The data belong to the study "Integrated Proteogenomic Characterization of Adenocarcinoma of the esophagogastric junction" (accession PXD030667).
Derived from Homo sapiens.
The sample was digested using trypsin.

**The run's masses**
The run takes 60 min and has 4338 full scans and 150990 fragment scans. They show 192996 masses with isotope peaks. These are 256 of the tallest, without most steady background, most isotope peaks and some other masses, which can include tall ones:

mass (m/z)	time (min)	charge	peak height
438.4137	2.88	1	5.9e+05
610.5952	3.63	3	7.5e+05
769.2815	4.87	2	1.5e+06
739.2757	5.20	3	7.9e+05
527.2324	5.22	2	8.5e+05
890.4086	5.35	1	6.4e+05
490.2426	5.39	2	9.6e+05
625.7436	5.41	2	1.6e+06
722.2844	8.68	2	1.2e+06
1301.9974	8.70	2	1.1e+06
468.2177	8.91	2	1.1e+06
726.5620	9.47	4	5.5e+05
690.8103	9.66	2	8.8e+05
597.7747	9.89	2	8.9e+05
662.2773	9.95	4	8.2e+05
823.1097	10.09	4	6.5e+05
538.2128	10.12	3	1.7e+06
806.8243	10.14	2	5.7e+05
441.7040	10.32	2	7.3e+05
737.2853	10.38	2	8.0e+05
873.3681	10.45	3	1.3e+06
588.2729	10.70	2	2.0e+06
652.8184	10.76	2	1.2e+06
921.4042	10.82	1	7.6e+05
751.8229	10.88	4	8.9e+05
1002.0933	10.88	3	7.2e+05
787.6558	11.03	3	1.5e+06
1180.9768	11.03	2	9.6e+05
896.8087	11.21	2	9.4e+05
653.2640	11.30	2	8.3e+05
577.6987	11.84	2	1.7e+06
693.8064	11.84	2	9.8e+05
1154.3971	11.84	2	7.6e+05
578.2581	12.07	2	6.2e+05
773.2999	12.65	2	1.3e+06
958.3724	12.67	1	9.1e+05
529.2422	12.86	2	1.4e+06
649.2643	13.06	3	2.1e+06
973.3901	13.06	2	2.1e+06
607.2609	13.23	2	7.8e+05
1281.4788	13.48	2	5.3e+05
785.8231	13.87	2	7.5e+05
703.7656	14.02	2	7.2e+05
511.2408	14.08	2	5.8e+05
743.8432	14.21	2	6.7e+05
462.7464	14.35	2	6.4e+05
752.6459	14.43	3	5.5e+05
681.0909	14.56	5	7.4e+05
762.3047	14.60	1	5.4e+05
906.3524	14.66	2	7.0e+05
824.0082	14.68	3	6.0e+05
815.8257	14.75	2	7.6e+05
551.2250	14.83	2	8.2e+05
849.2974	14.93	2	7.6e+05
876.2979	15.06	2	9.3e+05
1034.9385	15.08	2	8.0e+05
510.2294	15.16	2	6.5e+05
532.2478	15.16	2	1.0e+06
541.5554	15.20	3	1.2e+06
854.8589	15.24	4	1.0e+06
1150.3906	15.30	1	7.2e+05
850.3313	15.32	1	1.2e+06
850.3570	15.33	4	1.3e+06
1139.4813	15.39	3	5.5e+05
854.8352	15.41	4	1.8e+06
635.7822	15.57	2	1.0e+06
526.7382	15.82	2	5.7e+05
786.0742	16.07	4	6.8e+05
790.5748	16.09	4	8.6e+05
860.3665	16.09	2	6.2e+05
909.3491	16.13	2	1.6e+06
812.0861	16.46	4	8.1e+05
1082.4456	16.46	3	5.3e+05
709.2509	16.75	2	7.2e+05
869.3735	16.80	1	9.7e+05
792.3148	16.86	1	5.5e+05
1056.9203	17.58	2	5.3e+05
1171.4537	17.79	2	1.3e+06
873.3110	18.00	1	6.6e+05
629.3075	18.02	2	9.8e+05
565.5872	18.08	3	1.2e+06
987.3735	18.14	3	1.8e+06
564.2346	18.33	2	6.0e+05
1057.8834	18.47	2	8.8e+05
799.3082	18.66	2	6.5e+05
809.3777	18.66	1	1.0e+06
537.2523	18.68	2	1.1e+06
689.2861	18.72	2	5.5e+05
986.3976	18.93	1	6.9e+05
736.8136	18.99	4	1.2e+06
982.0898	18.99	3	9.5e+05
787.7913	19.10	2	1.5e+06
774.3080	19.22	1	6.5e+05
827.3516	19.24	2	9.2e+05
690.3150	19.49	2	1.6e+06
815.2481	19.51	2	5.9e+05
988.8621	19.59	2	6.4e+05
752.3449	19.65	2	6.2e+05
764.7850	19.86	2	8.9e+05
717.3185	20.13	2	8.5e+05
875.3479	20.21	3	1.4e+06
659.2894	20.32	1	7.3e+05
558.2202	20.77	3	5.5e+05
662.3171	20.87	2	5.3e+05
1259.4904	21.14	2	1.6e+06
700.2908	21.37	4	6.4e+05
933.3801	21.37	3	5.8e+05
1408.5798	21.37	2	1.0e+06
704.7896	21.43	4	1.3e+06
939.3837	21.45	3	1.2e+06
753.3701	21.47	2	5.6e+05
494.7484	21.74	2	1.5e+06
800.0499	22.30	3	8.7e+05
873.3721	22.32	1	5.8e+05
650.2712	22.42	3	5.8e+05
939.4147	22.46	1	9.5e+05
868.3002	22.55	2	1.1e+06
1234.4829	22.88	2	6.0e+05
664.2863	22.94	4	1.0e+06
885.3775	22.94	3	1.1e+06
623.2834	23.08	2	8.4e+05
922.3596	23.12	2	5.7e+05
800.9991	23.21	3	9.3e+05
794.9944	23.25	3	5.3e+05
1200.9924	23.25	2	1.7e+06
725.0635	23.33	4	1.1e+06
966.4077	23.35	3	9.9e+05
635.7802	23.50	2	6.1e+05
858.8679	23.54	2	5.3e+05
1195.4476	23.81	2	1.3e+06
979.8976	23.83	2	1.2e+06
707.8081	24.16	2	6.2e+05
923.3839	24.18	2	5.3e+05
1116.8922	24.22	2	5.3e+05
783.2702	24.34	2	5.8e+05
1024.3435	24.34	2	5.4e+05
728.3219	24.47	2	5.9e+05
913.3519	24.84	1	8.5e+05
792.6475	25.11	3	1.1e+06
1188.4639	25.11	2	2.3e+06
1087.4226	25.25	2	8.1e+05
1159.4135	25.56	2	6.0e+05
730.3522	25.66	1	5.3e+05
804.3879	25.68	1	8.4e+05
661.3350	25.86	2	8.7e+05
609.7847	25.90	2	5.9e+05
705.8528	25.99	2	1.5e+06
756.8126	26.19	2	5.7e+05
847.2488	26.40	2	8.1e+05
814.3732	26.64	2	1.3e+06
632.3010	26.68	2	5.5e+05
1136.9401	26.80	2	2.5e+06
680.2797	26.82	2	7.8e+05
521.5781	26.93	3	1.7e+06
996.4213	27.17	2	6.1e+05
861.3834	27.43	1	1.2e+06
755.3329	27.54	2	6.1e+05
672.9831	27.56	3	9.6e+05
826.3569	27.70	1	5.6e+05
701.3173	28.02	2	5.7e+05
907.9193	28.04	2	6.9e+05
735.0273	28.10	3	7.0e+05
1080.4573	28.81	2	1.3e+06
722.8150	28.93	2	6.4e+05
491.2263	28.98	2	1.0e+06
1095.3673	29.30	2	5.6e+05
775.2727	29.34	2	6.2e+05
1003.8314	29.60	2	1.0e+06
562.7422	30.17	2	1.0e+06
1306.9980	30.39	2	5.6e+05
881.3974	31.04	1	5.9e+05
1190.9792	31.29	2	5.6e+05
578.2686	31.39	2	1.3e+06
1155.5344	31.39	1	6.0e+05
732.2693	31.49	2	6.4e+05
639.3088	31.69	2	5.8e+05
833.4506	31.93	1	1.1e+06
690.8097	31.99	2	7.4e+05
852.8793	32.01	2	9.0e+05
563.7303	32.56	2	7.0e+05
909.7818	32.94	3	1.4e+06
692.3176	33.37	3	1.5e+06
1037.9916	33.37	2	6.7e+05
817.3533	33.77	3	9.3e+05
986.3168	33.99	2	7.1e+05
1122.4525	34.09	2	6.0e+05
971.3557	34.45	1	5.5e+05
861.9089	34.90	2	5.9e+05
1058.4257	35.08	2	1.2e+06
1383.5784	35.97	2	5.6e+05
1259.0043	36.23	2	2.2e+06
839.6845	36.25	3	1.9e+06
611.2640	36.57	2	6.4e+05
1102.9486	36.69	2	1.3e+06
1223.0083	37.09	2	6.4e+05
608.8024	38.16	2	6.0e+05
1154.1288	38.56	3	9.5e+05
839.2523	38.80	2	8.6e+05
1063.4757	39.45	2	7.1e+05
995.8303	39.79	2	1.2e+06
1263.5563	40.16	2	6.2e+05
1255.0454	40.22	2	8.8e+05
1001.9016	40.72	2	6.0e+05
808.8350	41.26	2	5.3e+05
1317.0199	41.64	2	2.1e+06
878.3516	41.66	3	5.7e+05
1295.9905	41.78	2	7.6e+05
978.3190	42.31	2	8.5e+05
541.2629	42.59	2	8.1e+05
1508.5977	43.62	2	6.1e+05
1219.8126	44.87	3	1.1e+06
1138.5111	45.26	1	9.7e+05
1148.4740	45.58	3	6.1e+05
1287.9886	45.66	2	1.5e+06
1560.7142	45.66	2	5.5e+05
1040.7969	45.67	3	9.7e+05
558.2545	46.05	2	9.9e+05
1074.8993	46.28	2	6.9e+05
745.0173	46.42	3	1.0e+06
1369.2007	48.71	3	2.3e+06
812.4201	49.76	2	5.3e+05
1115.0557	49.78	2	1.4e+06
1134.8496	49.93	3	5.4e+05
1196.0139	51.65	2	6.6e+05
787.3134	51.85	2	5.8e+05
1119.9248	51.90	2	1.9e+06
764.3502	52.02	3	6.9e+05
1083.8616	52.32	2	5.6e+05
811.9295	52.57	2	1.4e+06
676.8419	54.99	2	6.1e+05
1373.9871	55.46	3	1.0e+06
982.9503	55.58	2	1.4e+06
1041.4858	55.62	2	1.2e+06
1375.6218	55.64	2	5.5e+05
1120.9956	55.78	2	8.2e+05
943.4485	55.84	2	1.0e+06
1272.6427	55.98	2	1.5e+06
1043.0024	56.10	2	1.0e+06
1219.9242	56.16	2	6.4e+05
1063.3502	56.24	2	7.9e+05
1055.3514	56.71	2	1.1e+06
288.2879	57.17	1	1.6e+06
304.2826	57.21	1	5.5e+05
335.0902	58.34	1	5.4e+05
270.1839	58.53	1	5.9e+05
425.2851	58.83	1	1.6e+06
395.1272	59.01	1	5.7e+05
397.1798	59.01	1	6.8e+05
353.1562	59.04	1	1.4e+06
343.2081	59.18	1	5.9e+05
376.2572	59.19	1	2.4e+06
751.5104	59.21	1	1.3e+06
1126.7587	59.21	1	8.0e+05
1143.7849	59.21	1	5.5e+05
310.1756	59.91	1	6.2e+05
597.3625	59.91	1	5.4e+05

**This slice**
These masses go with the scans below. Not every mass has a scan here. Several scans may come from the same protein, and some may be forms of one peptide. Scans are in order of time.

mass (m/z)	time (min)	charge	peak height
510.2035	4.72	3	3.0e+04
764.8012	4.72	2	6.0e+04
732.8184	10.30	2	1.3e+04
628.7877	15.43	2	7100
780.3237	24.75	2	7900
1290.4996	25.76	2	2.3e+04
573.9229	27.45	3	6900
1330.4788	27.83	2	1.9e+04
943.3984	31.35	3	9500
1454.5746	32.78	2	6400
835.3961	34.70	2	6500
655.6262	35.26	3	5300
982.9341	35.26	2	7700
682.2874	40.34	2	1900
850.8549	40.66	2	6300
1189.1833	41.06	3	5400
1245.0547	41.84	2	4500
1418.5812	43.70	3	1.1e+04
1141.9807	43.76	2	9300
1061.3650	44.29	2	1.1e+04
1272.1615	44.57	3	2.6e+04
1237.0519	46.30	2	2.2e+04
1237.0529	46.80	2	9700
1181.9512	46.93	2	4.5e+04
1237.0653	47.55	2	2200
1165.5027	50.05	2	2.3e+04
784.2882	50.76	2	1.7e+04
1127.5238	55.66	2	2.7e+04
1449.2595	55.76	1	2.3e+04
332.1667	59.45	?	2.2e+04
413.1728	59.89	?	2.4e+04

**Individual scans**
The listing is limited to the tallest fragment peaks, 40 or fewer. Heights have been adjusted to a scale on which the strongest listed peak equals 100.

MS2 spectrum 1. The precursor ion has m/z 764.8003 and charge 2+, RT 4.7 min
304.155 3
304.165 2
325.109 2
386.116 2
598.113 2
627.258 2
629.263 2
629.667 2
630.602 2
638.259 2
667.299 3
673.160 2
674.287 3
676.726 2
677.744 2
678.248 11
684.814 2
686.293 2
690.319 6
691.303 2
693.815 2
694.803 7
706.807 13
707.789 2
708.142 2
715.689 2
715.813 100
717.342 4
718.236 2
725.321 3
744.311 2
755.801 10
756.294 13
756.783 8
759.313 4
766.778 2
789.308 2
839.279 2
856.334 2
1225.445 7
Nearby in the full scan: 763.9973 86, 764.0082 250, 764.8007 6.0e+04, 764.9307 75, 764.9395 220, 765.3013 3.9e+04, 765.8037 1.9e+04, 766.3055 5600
Putative IDs:
1) RS(ph)PSSEDDRDER (0.45)
2) RSPS(ph)SEDDRDER (0.20)
3) RSPSS(ph)EDDRDER (0.20)
Explained peaks (top candidate):
304.165 y2
677.744 b11(2+)
678.248 y11-NH3(2+)
690.319 y5
715.813 p-H3PO4(2+)
755.801 p-H2O(2+)
756.294 p-NH3(2+)
839.279 b7
856.334 b8-H3PO4
1225.445 b10

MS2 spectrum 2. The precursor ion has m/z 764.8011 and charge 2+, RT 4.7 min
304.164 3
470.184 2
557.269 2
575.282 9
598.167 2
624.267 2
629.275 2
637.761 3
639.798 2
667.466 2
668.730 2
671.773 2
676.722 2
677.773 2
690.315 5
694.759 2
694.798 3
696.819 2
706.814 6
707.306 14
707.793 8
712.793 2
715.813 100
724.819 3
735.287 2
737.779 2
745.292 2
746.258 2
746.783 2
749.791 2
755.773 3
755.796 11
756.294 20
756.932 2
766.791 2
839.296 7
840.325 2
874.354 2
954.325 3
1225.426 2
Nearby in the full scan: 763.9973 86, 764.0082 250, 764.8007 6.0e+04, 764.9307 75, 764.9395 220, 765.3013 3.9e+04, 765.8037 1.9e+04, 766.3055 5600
Putative IDs:
1) RS(ph)PSSEDDRDER (0.45)
2) RSPS(ph)SEDDRDER (0.20)
3) RSPSS(ph)EDDRDER (0.20)
Explained peaks (top candidate):
304.164 y2
557.269 y4-H2O
575.282 y4
637.761 y11-H3PO4(2+)
690.315 y5
715.813 p-H3PO4(2+)
755.796 p-H2O(2+)
756.294 p-NH3(2+)
839.296 b7
954.325 b8
1225.426 b10

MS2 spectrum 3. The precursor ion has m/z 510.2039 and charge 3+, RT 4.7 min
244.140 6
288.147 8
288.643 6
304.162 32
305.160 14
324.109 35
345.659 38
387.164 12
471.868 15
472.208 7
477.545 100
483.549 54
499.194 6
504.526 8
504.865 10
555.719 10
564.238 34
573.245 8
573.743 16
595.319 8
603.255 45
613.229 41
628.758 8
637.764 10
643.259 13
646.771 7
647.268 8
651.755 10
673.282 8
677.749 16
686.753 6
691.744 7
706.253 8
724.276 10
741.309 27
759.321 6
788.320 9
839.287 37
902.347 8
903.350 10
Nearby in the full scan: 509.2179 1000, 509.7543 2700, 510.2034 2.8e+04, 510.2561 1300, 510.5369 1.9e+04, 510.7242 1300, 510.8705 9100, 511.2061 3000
Putative IDs:
1) RS(ph)PSSEDDRDER (0.85)
2) RSPS(ph)SEDDRDER (0.10)
Explained peaks (top candidate):
288.147 y4(2+)
304.162 y2
324.109 b2
345.659 y5(2+)
387.164 internal-DDR
477.545 p-H3PO4(3+)
504.526 p-NH3(3+)
555.719 b9(2+)
564.238 b10-H3PO4(2+)
603.255 y10(2+)
613.229 b10(2+)
628.758 b11-H3PO4(2+)
637.764 y11-H3PO4(2+)
673.282 y5-NH3
677.749 b11(2+)
686.753 y11(2+)
706.253 b6-H2O
724.276 b6
741.309 b7-H3PO4
788.320 y6-NH3
839.287 b7

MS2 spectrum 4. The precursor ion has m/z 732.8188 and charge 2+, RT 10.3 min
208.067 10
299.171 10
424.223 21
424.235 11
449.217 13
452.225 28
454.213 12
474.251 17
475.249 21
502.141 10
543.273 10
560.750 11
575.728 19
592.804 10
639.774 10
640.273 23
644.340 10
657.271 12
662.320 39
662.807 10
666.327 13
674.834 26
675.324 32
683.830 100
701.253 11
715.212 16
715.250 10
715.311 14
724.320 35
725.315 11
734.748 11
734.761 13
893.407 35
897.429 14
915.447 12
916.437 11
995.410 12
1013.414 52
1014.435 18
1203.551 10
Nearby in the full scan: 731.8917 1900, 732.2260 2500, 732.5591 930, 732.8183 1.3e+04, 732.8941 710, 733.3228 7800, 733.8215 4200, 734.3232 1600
Putative IDs:
1) SVQHPSSTS(ph)PTEK (0.70)
2) SVQHPSS(ph)TSPTEK (0.05)
Explained peaks (top candidate):
452.225 b4
474.251 y4
543.273 y5-H3PO4
639.774 y11(2+)
683.830 p-H3PO4(2+)
724.320 p-NH3(2+)
893.407 b9-H3PO4
915.447 y9-H3PO4
995.410 y9-H2O
1013.414 y9

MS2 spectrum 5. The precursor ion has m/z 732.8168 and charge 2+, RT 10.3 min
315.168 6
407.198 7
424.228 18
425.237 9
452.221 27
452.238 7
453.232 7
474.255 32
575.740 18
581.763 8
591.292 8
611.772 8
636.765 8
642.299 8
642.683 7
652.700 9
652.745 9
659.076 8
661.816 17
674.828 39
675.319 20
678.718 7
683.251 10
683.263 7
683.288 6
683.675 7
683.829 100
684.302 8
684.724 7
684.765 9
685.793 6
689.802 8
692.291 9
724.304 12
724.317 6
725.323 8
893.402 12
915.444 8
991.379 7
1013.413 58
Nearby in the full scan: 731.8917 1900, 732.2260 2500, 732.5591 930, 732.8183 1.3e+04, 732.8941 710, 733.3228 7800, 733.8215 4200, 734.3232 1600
Putative IDs:
1) SVQHPSSTS(ph)PTEK (0.25)
2) SVQHPS(ph)STSPTEK (0.10)
3) SVQHPSS(ph)TSPTEK (0.10)
Explained peaks (top candidate):
315.168 b3
424.228 a4
452.221 b4
474.255 y4
575.740 y10(2+)
683.829 p-H3PO4(2+)
724.304 p-NH3(2+)
893.402 b9-H3PO4
915.444 y9-H3PO4
991.379 b9
1013.413 y9

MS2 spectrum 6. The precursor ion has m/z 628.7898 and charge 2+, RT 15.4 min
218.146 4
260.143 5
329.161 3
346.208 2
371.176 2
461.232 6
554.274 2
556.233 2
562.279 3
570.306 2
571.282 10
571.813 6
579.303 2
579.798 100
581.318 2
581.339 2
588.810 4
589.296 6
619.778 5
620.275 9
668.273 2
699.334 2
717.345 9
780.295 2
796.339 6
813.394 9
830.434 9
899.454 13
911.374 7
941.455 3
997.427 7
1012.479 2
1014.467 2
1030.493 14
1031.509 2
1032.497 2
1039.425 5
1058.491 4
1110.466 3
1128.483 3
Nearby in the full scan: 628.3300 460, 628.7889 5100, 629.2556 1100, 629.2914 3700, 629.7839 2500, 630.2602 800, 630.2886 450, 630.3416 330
Putative IDs:
1) KMS(ph)LQQDQAK (0.99)
Explained peaks:
218.146 y2
260.143 b2
329.161 b3-H3PO4
346.208 y3
461.232 y4
556.233 y9-NH3(2+)
570.306 b5-H3PO4
571.282 y5-H2O
579.798 p-H3PO4(2+)
589.296 y5
619.778 p-H2O(2+)
620.275 p-NH3(2+)
668.273 b5
699.334 y6-H2O
717.345 y6
796.339 b6
813.394 b7-H3PO4
830.434 y7
899.454 y8-H3PO4
911.374 b7
941.455 b8-H3PO4
997.427 y8
1012.479 b9-H3PO4
1030.493 y9-H3PO4
1039.425 b8
1110.466 b9
1128.483 y9

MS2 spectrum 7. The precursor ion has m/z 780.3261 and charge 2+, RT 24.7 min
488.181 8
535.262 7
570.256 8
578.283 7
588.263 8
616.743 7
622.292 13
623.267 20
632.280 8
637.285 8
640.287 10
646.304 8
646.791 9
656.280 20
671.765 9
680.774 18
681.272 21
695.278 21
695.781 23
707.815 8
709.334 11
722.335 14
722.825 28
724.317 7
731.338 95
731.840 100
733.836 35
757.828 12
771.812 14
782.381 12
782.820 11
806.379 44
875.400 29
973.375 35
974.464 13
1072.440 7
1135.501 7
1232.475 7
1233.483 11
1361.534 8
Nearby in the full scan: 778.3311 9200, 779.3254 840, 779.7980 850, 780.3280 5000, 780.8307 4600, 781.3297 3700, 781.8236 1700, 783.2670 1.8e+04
Putative IDs:
1) AQQC(cam)VS(ph)PSSSLC(cam)R (0.99)
Explained peaks:
535.262 y4
616.743 y10(2+)
622.292 y5
656.280 b6-H3PO4
671.765 y11-H2O(2+)
680.774 y11(2+)
681.272 y11(2+) isotope
709.334 y6
731.338 p-H3PO4(2+)
731.840 p-H3PO4(2+) isotope
771.812 p-NH3(2+)
806.379 y7
875.400 y8-H3PO4
973.375 y8
974.464 y9-H3PO4
1072.440 y9
1232.475 y10
1233.483 y10 isotope

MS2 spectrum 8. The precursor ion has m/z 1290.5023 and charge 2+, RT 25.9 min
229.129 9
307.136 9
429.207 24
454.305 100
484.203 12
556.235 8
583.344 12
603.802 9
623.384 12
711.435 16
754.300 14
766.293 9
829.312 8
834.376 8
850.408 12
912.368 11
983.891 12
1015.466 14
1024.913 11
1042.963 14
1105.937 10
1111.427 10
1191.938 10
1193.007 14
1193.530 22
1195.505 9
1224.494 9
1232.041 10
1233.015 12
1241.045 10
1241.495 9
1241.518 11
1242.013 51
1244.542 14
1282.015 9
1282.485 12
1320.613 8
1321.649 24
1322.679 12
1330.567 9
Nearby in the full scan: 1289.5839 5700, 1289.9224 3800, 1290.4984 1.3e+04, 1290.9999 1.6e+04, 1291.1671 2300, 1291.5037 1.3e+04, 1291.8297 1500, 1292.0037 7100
Putative IDs:
1) NSVQSGESDS(ph)DEEEES(ph)KEPPIK (0.30)
2) NSVQSGES(ph)DSDEEEES(ph)KEPPIK (0.20)
3) NSVQSGES(ph)DS(ph)DEEEESKEPPIK (0.05)
Explained peaks (top candidate):
429.207 b4
454.305 y4
556.235 b6-NH3
583.344 y5
711.435 y6
983.891 y17-H3PO4(2+)
1224.494 y21-H2O(2+)
1241.518 p-H3PO4(2+)

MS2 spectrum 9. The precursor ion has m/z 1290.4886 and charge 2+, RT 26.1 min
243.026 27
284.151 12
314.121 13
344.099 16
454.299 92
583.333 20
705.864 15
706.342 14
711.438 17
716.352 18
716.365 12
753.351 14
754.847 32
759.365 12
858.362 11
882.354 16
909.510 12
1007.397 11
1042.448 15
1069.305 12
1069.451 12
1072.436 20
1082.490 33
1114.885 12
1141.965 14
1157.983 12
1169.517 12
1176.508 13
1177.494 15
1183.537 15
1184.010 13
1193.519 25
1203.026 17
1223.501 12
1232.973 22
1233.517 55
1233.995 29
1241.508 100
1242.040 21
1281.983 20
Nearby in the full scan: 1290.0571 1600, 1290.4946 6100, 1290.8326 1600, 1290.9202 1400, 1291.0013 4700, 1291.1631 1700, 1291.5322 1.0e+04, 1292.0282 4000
Putative IDs:
1) NS(ph)VQSGESDSDEEEES(ph)KEPPIK (0.25)
2) NSVQSGESDS(ph)DEEEES(ph)KEPPIK (0.10)
3) NSVQSGES(ph)DSDEEEES(ph)KEPPIK (0.10)
4) NSVQS(ph)GESDSDEEEES(ph)KEPPIK (0.05)
Explained peaks (top candidate):
454.299 y4
706.342 y12-H3PO4(2+)
711.438 y6
909.510 y8-H3PO4
1241.508 p-H3PO4(2+)
1281.983 p-NH3(2+)

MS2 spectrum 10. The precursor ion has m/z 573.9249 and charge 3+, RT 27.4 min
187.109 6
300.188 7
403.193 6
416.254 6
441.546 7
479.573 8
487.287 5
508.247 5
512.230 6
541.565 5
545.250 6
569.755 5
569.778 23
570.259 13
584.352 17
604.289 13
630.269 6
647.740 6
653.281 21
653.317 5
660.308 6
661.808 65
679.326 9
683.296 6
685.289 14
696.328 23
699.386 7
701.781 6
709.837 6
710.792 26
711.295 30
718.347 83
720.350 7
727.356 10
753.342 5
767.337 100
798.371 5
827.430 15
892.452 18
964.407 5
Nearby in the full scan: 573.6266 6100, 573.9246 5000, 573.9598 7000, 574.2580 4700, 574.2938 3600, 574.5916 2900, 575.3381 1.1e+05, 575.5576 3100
Putative IDs:
1) SVLDS(ph)PSRLDEEHR (0.98)
Explained peaks:
187.109 b2
300.188 b3
569.778 y9(2+)
570.259 y4
604.289 y10-H3PO4(2+)
653.281 y10(2+)
661.808 y11-H3PO4(2+)
685.289 y5
701.781 y11-H2O(2+)
710.792 y11(2+)
711.295 y11(2+) isotope
718.347 y12-H3PO4(2+)
767.337 y12(2+)
798.371 y6

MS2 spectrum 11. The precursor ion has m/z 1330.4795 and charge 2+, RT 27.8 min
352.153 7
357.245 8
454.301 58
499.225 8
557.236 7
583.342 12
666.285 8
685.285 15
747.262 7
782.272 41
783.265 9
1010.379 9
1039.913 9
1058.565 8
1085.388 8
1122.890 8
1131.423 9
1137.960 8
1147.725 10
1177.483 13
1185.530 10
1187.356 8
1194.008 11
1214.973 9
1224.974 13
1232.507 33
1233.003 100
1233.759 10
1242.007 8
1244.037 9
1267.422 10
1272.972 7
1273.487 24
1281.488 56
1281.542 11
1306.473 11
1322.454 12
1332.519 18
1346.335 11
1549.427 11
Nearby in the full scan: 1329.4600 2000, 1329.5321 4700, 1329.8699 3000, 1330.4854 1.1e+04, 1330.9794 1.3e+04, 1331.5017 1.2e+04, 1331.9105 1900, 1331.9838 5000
Putative IDs:
1) NS(ph)VQSGESDS(ph)DEEEES(ph)KEPPIK (0.10)
2) NSVQSGES(ph)DS(ph)DEEEES(ph)KEPPIK (0.10)
3) NS(ph)VQSGES(ph)DSDEEEES(ph)KEPPIK (0.10)
4) NSVQS(ph)GESDS(ph)DEEEES(ph)KEPPIK (0.10)
Explained peaks (top candidate):
357.245 y3
454.301 y4
583.342 y5
782.272 b7
1131.423 y19-H2O(2+)
1281.488 p-H3PO4(2+)

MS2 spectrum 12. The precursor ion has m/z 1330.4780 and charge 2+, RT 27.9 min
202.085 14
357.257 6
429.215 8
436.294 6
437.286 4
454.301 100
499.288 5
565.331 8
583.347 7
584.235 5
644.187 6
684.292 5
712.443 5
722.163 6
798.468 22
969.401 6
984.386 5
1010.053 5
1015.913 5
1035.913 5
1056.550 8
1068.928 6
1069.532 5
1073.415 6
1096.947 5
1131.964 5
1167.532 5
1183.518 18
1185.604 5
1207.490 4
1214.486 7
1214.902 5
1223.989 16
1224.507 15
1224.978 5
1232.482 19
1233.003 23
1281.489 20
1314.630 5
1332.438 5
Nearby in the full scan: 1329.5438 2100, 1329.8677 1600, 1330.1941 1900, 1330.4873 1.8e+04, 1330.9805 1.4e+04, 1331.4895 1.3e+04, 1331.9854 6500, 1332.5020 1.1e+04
Putative IDs:
1) NSVQS(ph)GES(ph)DS(ph)DEEEESKEPPIK (0.70)
2) NS(ph)VQSGES(ph)DS(ph)DEEEESKEPPIK (0.10)
Explained peaks (top candidate):
202.085 b2
429.215 b4
436.294 y4-H2O
454.301 y4
565.331 y5-H2O
583.347 y5
684.292 b7-H3PO4
798.468 y7
1056.550 y9
1185.604 y10
1281.489 p-H3PO4(2+)
1314.630 y11

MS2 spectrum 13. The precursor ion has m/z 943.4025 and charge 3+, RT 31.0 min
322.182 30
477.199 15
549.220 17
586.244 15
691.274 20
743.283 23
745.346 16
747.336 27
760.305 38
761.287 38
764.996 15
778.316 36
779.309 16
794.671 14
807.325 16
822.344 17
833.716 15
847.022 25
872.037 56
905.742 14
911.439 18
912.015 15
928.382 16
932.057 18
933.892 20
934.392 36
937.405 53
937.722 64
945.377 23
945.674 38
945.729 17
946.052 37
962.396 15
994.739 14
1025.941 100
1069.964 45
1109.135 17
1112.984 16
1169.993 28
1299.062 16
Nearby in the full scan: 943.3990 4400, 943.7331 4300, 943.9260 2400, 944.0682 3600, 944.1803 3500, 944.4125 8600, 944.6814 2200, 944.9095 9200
Putative IDs:
1) VDSSTNSSPSPQQSESLS(ph)PAHTSDFR (0.45)
2) VDSSTNSSPSPQQSESLSPAHTS(ph)DFR (0.05)
Explained peaks (top candidate):
322.182 y2
549.220 y9(2+)
586.244 b6-H2O
691.274 b7
760.305 b8-H2O
761.287 b8-NH3
778.316 b8
872.037 y24(3+)
933.892 y16(2+)
934.392 y16(2+) isotope
937.405 p-H2O(3+)
937.722 p-NH3(3+)
945.377 b10-NH3
962.396 b10
1025.941 y18(2+)
1112.984 y20(2+)
1169.993 y21(2+)

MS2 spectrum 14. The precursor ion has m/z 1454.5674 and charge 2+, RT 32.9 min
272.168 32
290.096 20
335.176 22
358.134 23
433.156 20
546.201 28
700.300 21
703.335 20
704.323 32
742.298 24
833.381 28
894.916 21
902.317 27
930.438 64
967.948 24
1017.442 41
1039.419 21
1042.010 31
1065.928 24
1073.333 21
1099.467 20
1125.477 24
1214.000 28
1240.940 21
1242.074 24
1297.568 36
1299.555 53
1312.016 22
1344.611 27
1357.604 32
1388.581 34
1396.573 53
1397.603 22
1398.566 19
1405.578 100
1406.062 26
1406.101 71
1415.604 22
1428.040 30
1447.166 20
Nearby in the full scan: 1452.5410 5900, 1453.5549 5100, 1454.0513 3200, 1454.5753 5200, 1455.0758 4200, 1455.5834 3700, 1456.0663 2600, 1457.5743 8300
Putative IDs:
1) VDSSTNSSPS(ph)PQQSESLS(ph)PAHTSDFR (0.25)
2) VDSSTNSSPSPQQS(ph)ESLS(ph)PAHTSDFR (0.10)
3) VDSSTNSSPSPQQSES(ph)LS(ph)PAHTSDFR (0.05)
Explained peaks (top candidate):
290.096 internal-DSS
833.381 y7
930.438 y8
1065.928 y18(2+)
1297.568 y11
1405.578 p-H3PO4(2+)

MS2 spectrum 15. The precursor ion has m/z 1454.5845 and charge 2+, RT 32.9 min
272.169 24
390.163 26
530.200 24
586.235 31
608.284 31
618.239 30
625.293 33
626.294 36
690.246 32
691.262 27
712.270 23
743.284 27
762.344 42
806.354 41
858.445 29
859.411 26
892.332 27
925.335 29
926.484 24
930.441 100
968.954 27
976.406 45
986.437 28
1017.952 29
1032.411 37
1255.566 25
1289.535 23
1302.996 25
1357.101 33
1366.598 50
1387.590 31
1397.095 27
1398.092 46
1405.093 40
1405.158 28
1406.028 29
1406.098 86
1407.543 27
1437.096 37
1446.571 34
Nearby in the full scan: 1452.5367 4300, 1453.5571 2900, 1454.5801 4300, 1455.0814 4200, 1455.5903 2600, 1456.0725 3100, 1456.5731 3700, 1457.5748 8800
Putative IDs:
1) VDSSTNSSPSPQQSES(ph)LS(ph)PAHTSDFR (0.15)
2) VDSSTNSSPSPQQS(ph)ESLS(ph)PAHTSDFR (0.10)
3) VDSSTNSSPS(ph)PQQSESLS(ph)PAHTSDFR (0.05)
4) VDS(ph)STNSSPSPQQSESLS(ph)PAHTSDFR (0.05)
Explained peaks (top candidate):
625.293 y5
762.344 y6
930.441 y8

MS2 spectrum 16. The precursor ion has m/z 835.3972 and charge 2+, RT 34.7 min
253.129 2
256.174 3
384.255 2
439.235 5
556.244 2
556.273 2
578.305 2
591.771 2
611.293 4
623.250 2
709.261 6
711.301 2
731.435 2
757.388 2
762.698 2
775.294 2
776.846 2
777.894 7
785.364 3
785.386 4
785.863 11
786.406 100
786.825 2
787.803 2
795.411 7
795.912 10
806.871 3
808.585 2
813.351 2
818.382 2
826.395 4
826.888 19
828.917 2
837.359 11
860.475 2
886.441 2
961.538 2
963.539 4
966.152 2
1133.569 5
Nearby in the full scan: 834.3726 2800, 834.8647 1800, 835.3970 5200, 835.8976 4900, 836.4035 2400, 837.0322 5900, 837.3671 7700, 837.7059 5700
Putative IDs:
1) RVNS(ph)GDTEVGSSLLR (0.90)
Explained peaks:
256.174 b2
384.255 y3-NH3
439.235 b4-H3PO4
709.261 b6
731.435 y7
786.406 p-H3PO4(2+)
860.475 y8
1133.569 y11

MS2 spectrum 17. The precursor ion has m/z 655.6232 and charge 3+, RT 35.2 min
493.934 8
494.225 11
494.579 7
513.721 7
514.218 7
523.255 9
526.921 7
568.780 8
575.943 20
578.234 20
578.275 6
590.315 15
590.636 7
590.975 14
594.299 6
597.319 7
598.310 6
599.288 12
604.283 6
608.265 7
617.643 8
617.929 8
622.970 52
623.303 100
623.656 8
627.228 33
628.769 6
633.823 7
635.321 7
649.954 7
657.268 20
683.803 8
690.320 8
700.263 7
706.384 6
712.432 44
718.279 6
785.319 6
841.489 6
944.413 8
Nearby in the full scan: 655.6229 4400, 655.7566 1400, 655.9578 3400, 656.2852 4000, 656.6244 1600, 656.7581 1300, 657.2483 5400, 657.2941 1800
Putative IDs:
1) AAFS(ph)KDES(ph)KEPIVEVR (0.90)
Explained peaks:
513.721 b9-H3PO4(2+)
514.218 b9-H3PO4(2+) isotope
568.780 y9(2+)
578.234 b10-H3PO4(2+)
622.970 p-H3PO4(3+)
623.303 p-H3PO4(3+) isotope
627.228 b10(2+)
649.954 p-NH3(3+)
700.263 b6
712.432 y6
841.489 y7

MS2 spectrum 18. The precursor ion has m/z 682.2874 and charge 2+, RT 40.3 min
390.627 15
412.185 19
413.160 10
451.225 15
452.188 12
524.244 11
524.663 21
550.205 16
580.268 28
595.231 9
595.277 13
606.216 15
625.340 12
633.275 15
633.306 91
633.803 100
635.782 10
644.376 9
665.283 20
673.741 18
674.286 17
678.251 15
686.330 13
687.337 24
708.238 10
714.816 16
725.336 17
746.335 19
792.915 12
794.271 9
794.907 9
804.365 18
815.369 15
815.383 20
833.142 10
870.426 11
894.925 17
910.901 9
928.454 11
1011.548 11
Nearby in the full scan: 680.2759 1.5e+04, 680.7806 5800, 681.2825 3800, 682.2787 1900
Putative IDs:
1) S(ph)PGNLEGPWGGGR (0.90)
Explained peaks:
451.225 b5-H3PO4
580.268 b6-H3PO4
633.306 p-H3PO4(2+)
633.803 p-H3PO4(2+) isotope
678.251 b6
686.330 y7
815.383 y8
928.454 y9

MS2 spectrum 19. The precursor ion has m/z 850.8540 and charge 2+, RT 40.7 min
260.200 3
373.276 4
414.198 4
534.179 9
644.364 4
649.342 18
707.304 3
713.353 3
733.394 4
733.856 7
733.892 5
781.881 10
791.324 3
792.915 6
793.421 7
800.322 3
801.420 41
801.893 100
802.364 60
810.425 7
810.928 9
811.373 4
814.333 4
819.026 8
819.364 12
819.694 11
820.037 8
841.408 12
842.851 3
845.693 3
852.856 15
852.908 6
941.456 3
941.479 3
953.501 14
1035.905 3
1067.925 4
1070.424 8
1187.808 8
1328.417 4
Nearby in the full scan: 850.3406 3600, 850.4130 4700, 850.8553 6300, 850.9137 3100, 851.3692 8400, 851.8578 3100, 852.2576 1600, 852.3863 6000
Putative IDs:
1) ERTDQ(deam)NAS(ph)DDDILK (0.20)
2) ERTDQNAS(ph)DDDILK via the M+1 peak (0.15)
Explained peaks (top candidate):
260.200 y2
373.276 y3
1070.424 y9
1328.417 b11

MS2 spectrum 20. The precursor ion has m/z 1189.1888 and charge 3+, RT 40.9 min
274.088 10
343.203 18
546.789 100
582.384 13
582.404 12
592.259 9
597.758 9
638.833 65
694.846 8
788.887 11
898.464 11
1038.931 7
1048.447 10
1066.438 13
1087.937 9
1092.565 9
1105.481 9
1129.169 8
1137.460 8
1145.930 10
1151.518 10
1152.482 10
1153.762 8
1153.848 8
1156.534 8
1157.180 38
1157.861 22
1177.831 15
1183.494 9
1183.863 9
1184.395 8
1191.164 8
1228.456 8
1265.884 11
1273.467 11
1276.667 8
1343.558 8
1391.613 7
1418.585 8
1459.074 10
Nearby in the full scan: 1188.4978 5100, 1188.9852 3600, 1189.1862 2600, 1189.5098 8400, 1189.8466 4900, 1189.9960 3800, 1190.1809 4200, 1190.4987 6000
Putative IDs:
1) QVLLKPQVS(ph)EDDDDS(ph)DTDEPSPPPASGAATPAR (0.35)
2) QVLLKPQVS(ph)EDDDDSDT(ph)DEPSPPPASGAATPAR (0.15)
3) QVLLKPQVSEDDDDS(ph)DT(ph)DEPSPPPASGAATPAR (0.10)
Explained peaks (top candidate):
343.203 y3
546.789 y12(2+)
582.404 b5
638.833 y14(2+)
694.846 y15-NH3(2+)
898.464 y10
1092.565 y12
1156.534 p-H3PO4(3+)
1183.494 p-NH3(3+)
1228.456 b21-H2O(2+)
1276.667 y14
1418.585 b25(2+)

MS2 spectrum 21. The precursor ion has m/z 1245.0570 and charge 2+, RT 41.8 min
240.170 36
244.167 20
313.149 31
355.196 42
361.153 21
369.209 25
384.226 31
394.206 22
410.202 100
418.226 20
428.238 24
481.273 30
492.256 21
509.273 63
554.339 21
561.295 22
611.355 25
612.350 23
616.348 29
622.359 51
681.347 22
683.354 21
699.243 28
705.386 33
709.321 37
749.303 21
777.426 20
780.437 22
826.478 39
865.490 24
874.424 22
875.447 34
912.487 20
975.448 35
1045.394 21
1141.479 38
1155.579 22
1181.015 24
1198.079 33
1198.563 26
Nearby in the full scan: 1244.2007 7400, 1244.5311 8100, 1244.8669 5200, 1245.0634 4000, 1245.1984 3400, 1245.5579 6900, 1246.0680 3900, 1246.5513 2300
Putative IDs:
1) IPGSPAVTAASSNTDM(ox)TYGGLAS(ph)PK (0.90)
Explained peaks:
240.170 a3
244.167 y2
355.196 b4
384.226 y4-H3PO4
509.273 internal-PGSPAV
554.339 y6-H3PO4
611.355 y7-H3PO4
622.359 b7
705.386 b8-H2O
709.321 y7
865.490 b10
875.447 y9-H3PO4

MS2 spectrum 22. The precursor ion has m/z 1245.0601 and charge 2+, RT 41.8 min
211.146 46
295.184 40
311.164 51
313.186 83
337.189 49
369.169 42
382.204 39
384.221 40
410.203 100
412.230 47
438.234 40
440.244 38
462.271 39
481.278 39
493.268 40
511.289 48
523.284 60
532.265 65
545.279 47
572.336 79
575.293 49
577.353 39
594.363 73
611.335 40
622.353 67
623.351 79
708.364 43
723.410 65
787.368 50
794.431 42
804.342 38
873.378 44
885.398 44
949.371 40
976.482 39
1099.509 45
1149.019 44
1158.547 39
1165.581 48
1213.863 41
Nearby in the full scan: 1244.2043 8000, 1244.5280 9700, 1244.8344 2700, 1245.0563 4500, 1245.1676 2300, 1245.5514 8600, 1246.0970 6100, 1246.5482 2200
Putative IDs:
1) IPGSPAVTAASSNTDM(ox)TYGGLAS(ph)PK (0.90)
Explained peaks:
211.146 b2
313.186 y3-H3PO4
337.189 b4-H2O
384.221 y4-H3PO4
410.203 internal-PGSPA
511.289 internal-PAVTAA
523.284 b6
622.353 b7
723.410 b8
794.431 b9
885.398 y18-H3PO4(2+)

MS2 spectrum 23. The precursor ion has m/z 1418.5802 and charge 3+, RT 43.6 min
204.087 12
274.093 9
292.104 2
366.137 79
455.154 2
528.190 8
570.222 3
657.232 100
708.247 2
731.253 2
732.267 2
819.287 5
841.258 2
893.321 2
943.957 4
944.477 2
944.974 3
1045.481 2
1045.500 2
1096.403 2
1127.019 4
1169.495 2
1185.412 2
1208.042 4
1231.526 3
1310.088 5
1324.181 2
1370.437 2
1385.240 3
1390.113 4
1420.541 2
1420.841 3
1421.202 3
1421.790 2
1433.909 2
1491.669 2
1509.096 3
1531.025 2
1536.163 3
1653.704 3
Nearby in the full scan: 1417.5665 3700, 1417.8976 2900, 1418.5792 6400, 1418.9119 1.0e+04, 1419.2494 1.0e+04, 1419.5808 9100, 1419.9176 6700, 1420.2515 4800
Putative IDs: unidentified

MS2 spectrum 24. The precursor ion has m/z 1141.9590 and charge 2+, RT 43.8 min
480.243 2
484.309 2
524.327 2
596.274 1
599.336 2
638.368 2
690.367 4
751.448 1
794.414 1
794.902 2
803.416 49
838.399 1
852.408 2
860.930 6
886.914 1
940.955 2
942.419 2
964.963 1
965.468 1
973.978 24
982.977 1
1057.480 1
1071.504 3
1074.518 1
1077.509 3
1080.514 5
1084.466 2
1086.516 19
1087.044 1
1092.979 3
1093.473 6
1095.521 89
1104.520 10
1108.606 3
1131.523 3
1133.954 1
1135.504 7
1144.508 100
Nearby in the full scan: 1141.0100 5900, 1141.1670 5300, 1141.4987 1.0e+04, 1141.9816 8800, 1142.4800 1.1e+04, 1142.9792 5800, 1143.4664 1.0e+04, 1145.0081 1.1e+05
Putative IDs:
1) LKLEDDSEES(ph)DAEFDEGFK (0.35)
2) LKLEDDS(ph)EESDAEFDEGFK (0.20)
Explained peaks (top candidate):
480.243 y4
484.309 b4
599.336 b5
942.419 y8
1092.979 p-H3PO4(2+)
1093.473 p-H3PO4(2+) isotope

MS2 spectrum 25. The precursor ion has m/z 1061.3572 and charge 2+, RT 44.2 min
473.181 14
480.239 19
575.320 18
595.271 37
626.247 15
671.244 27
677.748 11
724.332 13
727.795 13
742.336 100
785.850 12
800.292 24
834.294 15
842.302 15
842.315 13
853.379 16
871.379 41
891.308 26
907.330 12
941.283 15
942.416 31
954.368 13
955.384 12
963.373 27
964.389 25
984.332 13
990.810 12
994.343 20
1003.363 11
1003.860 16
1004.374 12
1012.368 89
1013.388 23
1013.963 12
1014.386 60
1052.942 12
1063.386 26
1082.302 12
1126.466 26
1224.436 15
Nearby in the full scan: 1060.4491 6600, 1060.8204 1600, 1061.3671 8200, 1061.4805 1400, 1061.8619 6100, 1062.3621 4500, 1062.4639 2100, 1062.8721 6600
Putative IDs:
1) LEDDS(ph)EES(ph)DAEFDEGFK (0.99)
Explained peaks:
473.181 b4
480.239 y4
595.271 y5
671.244 b6-H3PO4
724.332 y6-H2O
742.336 y6
800.292 b7-H3PO4
853.379 y7-H2O
871.379 y7
891.308 y15-H3PO4(2+)
942.416 y8
1012.368 p-H3PO4(2+)
1082.302 b9-H3PO4
1126.466 y10-H3PO4
1224.436 y10

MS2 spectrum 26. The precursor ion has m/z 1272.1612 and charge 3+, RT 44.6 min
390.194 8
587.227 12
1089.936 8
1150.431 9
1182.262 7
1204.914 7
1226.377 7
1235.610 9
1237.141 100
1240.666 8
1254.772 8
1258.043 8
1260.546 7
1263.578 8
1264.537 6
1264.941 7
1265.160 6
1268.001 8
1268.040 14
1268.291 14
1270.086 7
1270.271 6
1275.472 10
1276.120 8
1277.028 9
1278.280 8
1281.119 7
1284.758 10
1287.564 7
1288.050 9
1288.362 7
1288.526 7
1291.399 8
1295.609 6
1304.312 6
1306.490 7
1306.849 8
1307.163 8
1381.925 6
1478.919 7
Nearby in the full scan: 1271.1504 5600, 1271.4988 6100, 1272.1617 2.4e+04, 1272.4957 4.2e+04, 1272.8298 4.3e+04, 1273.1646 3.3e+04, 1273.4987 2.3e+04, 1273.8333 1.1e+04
Putative IDs: no peptide assigned

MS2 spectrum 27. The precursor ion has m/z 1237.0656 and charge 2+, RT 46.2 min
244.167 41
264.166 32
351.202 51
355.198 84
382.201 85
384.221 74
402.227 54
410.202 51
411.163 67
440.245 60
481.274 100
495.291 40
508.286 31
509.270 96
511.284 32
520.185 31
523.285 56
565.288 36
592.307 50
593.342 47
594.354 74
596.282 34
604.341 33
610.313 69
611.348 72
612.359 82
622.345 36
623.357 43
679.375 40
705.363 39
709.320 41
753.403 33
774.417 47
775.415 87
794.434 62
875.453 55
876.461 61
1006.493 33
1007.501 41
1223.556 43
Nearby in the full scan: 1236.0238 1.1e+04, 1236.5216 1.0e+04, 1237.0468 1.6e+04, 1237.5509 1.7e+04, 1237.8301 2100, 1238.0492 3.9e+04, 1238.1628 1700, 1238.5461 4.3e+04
Relative to scan 21, the neutral mass is about 15.98 Da lighter. Shared peaks include that scan's b4, b7, y2 and y7.
Putative IDs:
1) IPGSPAVTAASSNTDMTYGGLAS(ph)PK (0.90)
Explained peaks:
244.167 y2
355.198 b4
384.221 y4-H3PO4
410.202 internal-PGSPA
411.163 y3
440.245 internal-PAVTA
495.291 a6
509.270 internal-PGSPAV
511.284 internal-PAVTAA
523.285 b6
594.354 a7
604.341 b7-H2O
611.348 y7-H3PO4
622.345 b7
709.320 y7
774.417 y8-H3PO4
794.434 b9
875.453 y9-H3PO4
876.461 y9-H3PO4 isotope
1006.493 y10-H3PO4
1007.501 y10-H3PO4 isotope

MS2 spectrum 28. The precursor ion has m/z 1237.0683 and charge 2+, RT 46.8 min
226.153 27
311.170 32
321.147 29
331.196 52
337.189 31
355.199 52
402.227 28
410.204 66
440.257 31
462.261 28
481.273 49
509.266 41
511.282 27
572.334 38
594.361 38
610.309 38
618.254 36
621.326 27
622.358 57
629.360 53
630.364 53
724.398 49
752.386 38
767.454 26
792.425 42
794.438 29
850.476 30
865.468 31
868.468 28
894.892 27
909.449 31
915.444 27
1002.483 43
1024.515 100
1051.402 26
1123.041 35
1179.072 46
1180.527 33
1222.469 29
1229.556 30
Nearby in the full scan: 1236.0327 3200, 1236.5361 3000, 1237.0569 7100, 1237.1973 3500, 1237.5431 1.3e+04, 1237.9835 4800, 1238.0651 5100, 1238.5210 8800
Putative IDs:
1) IPGSPAVTAAS(ph)SNTDMTYGGLASPK (0.40)
2) IPGSPAVTAASS(ph)NTDMTYGGLASPK (0.40)
3) IPGSPAVTAASSNT(ph)DMTYGGLASPK (0.10)
Explained peaks (top candidate):
226.153 y2-H2O
331.196 y3
337.189 b4-H2O
355.199 b4
402.227 y4
410.204 internal-PGSPA
511.282 internal-PAVTAA
572.334 y6
594.361 a7
622.358 b7
629.360 y7
792.425 y8
794.438 b9
865.468 b10
1024.515 y10
1180.527 y24(2+)

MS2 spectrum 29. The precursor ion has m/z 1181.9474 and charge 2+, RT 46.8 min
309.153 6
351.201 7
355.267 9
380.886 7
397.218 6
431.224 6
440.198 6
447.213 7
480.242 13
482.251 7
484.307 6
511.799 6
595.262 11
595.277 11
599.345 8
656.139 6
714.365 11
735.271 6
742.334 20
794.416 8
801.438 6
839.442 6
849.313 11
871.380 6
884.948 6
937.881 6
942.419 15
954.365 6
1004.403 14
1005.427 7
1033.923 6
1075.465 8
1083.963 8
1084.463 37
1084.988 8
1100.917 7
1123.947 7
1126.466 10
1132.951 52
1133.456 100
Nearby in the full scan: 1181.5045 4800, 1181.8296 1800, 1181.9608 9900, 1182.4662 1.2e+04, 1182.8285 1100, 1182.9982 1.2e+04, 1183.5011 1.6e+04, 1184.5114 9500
Compared with scan 25, this peptide measures about 241.18 Da heavier. Shared peaks include scan 25's y4, y5, y6, y7 and y8. Moved by the same mass: scan 25's b4 to 714.365 (b6 here).
Putative IDs:
1) LKLEDDS(ph)EES(ph)DAEFDEGFK (0.99)
Explained peaks:
351.201 y3
355.267 b3
480.242 y4
484.307 b4
595.277 y5
599.345 b5
714.365 b6
742.334 y6
871.380 y7
942.419 y8
1126.466 y10-H3PO4
1132.951 p-H3PO4(2+)
1133.456 p-H3PO4(2+) isotope

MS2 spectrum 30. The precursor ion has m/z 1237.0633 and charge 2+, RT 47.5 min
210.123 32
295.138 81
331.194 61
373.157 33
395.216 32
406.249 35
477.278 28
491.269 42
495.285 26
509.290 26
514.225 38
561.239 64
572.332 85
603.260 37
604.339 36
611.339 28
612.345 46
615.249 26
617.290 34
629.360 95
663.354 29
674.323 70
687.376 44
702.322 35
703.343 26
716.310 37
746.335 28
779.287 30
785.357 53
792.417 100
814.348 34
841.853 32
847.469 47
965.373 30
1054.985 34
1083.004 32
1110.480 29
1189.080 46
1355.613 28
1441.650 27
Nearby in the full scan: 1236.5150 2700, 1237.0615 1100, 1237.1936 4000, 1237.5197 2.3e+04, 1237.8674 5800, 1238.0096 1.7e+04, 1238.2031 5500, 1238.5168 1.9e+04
Putative IDs:
1) IPGS(ph)PAVTAASSNTDMTYGGLASPK (0.90)
Explained peaks:
331.194 y3
572.332 y6
603.260 b6
604.339 b7-H3PO4
611.339 y7-H2O
612.345 y7-NH3
629.360 y7
674.323 a7
702.322 b7
785.357 b8-H2O
792.417 y8
847.469 b10-H3PO4
1083.004 y23-H3PO4(2+)
1441.650 y14

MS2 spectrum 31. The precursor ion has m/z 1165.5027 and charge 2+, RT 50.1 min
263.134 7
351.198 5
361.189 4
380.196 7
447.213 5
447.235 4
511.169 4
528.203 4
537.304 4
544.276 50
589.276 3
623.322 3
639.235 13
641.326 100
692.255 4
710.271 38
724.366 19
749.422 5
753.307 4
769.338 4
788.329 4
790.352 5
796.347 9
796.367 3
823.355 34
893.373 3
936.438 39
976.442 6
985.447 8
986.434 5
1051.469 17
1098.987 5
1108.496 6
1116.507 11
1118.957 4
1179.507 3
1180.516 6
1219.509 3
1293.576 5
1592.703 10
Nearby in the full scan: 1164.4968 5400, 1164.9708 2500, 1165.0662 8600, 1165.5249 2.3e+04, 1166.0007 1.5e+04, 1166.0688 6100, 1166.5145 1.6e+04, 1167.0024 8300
Putative IDs:
1) HEDEQALLDQNSQT(ph)PPPSPF (0.65)
2) HEDEQALLDQNS(ph)QTPPPSPF (0.35)
Explained peaks (top candidate):
263.134 y2
511.169 b4
544.276 y5
623.322 y6-H2O
639.235 b5
641.326 y6
692.255 b6-H2O
710.271 b6
724.366 y7-H3PO4
796.347 b14-H3PO4(2+)
823.355 b7
936.438 b8
985.447 b18-H3PO4(2+)
1051.469 b9
1116.507 p-H3PO4(2+)
1179.507 b10
1293.576 b11

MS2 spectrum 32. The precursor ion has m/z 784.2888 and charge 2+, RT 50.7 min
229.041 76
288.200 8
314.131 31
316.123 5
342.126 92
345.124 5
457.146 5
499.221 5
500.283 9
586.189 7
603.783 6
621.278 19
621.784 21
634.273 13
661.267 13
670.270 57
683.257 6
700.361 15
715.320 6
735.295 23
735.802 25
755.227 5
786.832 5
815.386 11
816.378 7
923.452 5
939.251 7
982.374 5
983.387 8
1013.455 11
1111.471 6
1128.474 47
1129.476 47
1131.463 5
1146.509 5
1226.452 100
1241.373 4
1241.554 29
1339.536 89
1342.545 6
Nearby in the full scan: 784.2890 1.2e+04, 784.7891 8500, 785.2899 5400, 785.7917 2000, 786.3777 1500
Putative IDs: not identified

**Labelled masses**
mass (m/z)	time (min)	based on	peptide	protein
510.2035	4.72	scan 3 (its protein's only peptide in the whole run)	RS(ph)PSSEDDRDER (site uncertain)	KATNB1 (rests on one peptide)
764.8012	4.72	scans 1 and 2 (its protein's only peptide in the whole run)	RS(ph)PSSEDDRDER (site uncertain)	KATNB1 (rests on one peptide)
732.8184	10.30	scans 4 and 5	SVQHPSSTS(ph)PTEK (uncertain)	ERCC6, if the peptide is right
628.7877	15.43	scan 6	KMS(ph)LQQDQAK	MYCBP2
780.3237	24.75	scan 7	AQQC(cam)VS(ph)PSSSLC(cam)R	ZNF507
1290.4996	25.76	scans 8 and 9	NSVQSGESDS(ph)DEEEES(ph)KEPPIK (only a guess)	MYCBP2, if the peptide is right
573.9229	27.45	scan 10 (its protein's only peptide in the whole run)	SVLDS(ph)PSRLDEEHR	DTNB (or a close relative) (rests on one peptide)
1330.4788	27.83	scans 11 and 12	NSVQS(ph)GES(ph)DS(ph)DEEEESKEPPIK (uncertain)	MYCBP2, if the peptide is right
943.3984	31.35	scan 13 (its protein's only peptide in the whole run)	VDSSTNSSPSPQQSESLS(ph)PAHTSDFR (only a guess)	BCL7B, if the peptide is right (rests on one peptide)
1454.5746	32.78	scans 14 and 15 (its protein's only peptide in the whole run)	VDSSTNSSPS(ph)PQQSESLS(ph)PAHTSDFR (only a guess)	BCL7B, if the peptide is right (rests on one peptide)
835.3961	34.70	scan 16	RVNS(ph)GDTEVGSSLLR	MYCBP2
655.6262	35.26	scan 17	AAFS(ph)KDES(ph)KEPIVEVR	NCAM1
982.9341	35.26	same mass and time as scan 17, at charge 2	AAFS(ph)KDES(ph)KEPIVEVR	NCAM1
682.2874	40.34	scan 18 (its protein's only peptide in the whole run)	S(ph)PGNLEGPWGGGR	GTPBP6 (rests on one peptide)
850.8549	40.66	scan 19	ERTDQ(deam)NAS(ph)DDDILK (only a guess)	ZNF507, if the peptide is right
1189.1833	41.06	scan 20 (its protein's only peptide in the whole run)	QVLLKPQVS(ph)EDDDDS(ph)DTDEPSPPPASGAATPAR (only a guess)	MLXIP, if the peptide is right (rests on one peptide)
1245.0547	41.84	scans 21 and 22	IPGSPAVTAASSNTDM(ox)TYGGLAS(ph)PK	MYCBP2
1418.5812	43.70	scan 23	no label	-
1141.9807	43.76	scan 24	LKLEDDSEES(ph)DAEFDEGFK (only a guess)	ERCC6, if the peptide is right
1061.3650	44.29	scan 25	LEDDS(ph)EES(ph)DAEFDEGFK	ERCC6
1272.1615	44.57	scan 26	no label	-
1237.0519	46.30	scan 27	IPGSPAVTAASSNTDMTYGGLAS(ph)PK	MYCBP2
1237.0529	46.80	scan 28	IPGSPAVTAAS(ph)SNTDMTYGGLASPK (site uncertain)	MYCBP2
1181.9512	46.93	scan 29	LKLEDDS(ph)EES(ph)DAEFDEGFK	ERCC6
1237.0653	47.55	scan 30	IPGS(ph)PAVTAASSNTDMTYGGLASPK	MYCBP2
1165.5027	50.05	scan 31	HEDEQALLDQNSQT(ph)PPPSPF (site uncertain)	MYCBP2
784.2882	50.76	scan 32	no label	-
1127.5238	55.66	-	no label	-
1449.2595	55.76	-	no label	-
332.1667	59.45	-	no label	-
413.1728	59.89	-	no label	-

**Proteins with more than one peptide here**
- Scans 6, 16, 21, 22, 27, 28, 30 and 31: 4 peptides of E3 ubiquitin-protein ligase MYCBP2 (MYCBP2, O75592). These scans cover residues 2317-2326, 2331-2355, 2670-2689 and 3502-3516 of its 4678 residues. Scans 8, 9, 11 and 12 may belong here too.
- Scans 25 and 29: 2 peptides of DNA excision repair protein ERCC-6 (ERCC6, Q03468). These scans cover residues 480-498 of its 1493 residues. Scans 4, 5 and 24 may belong here too.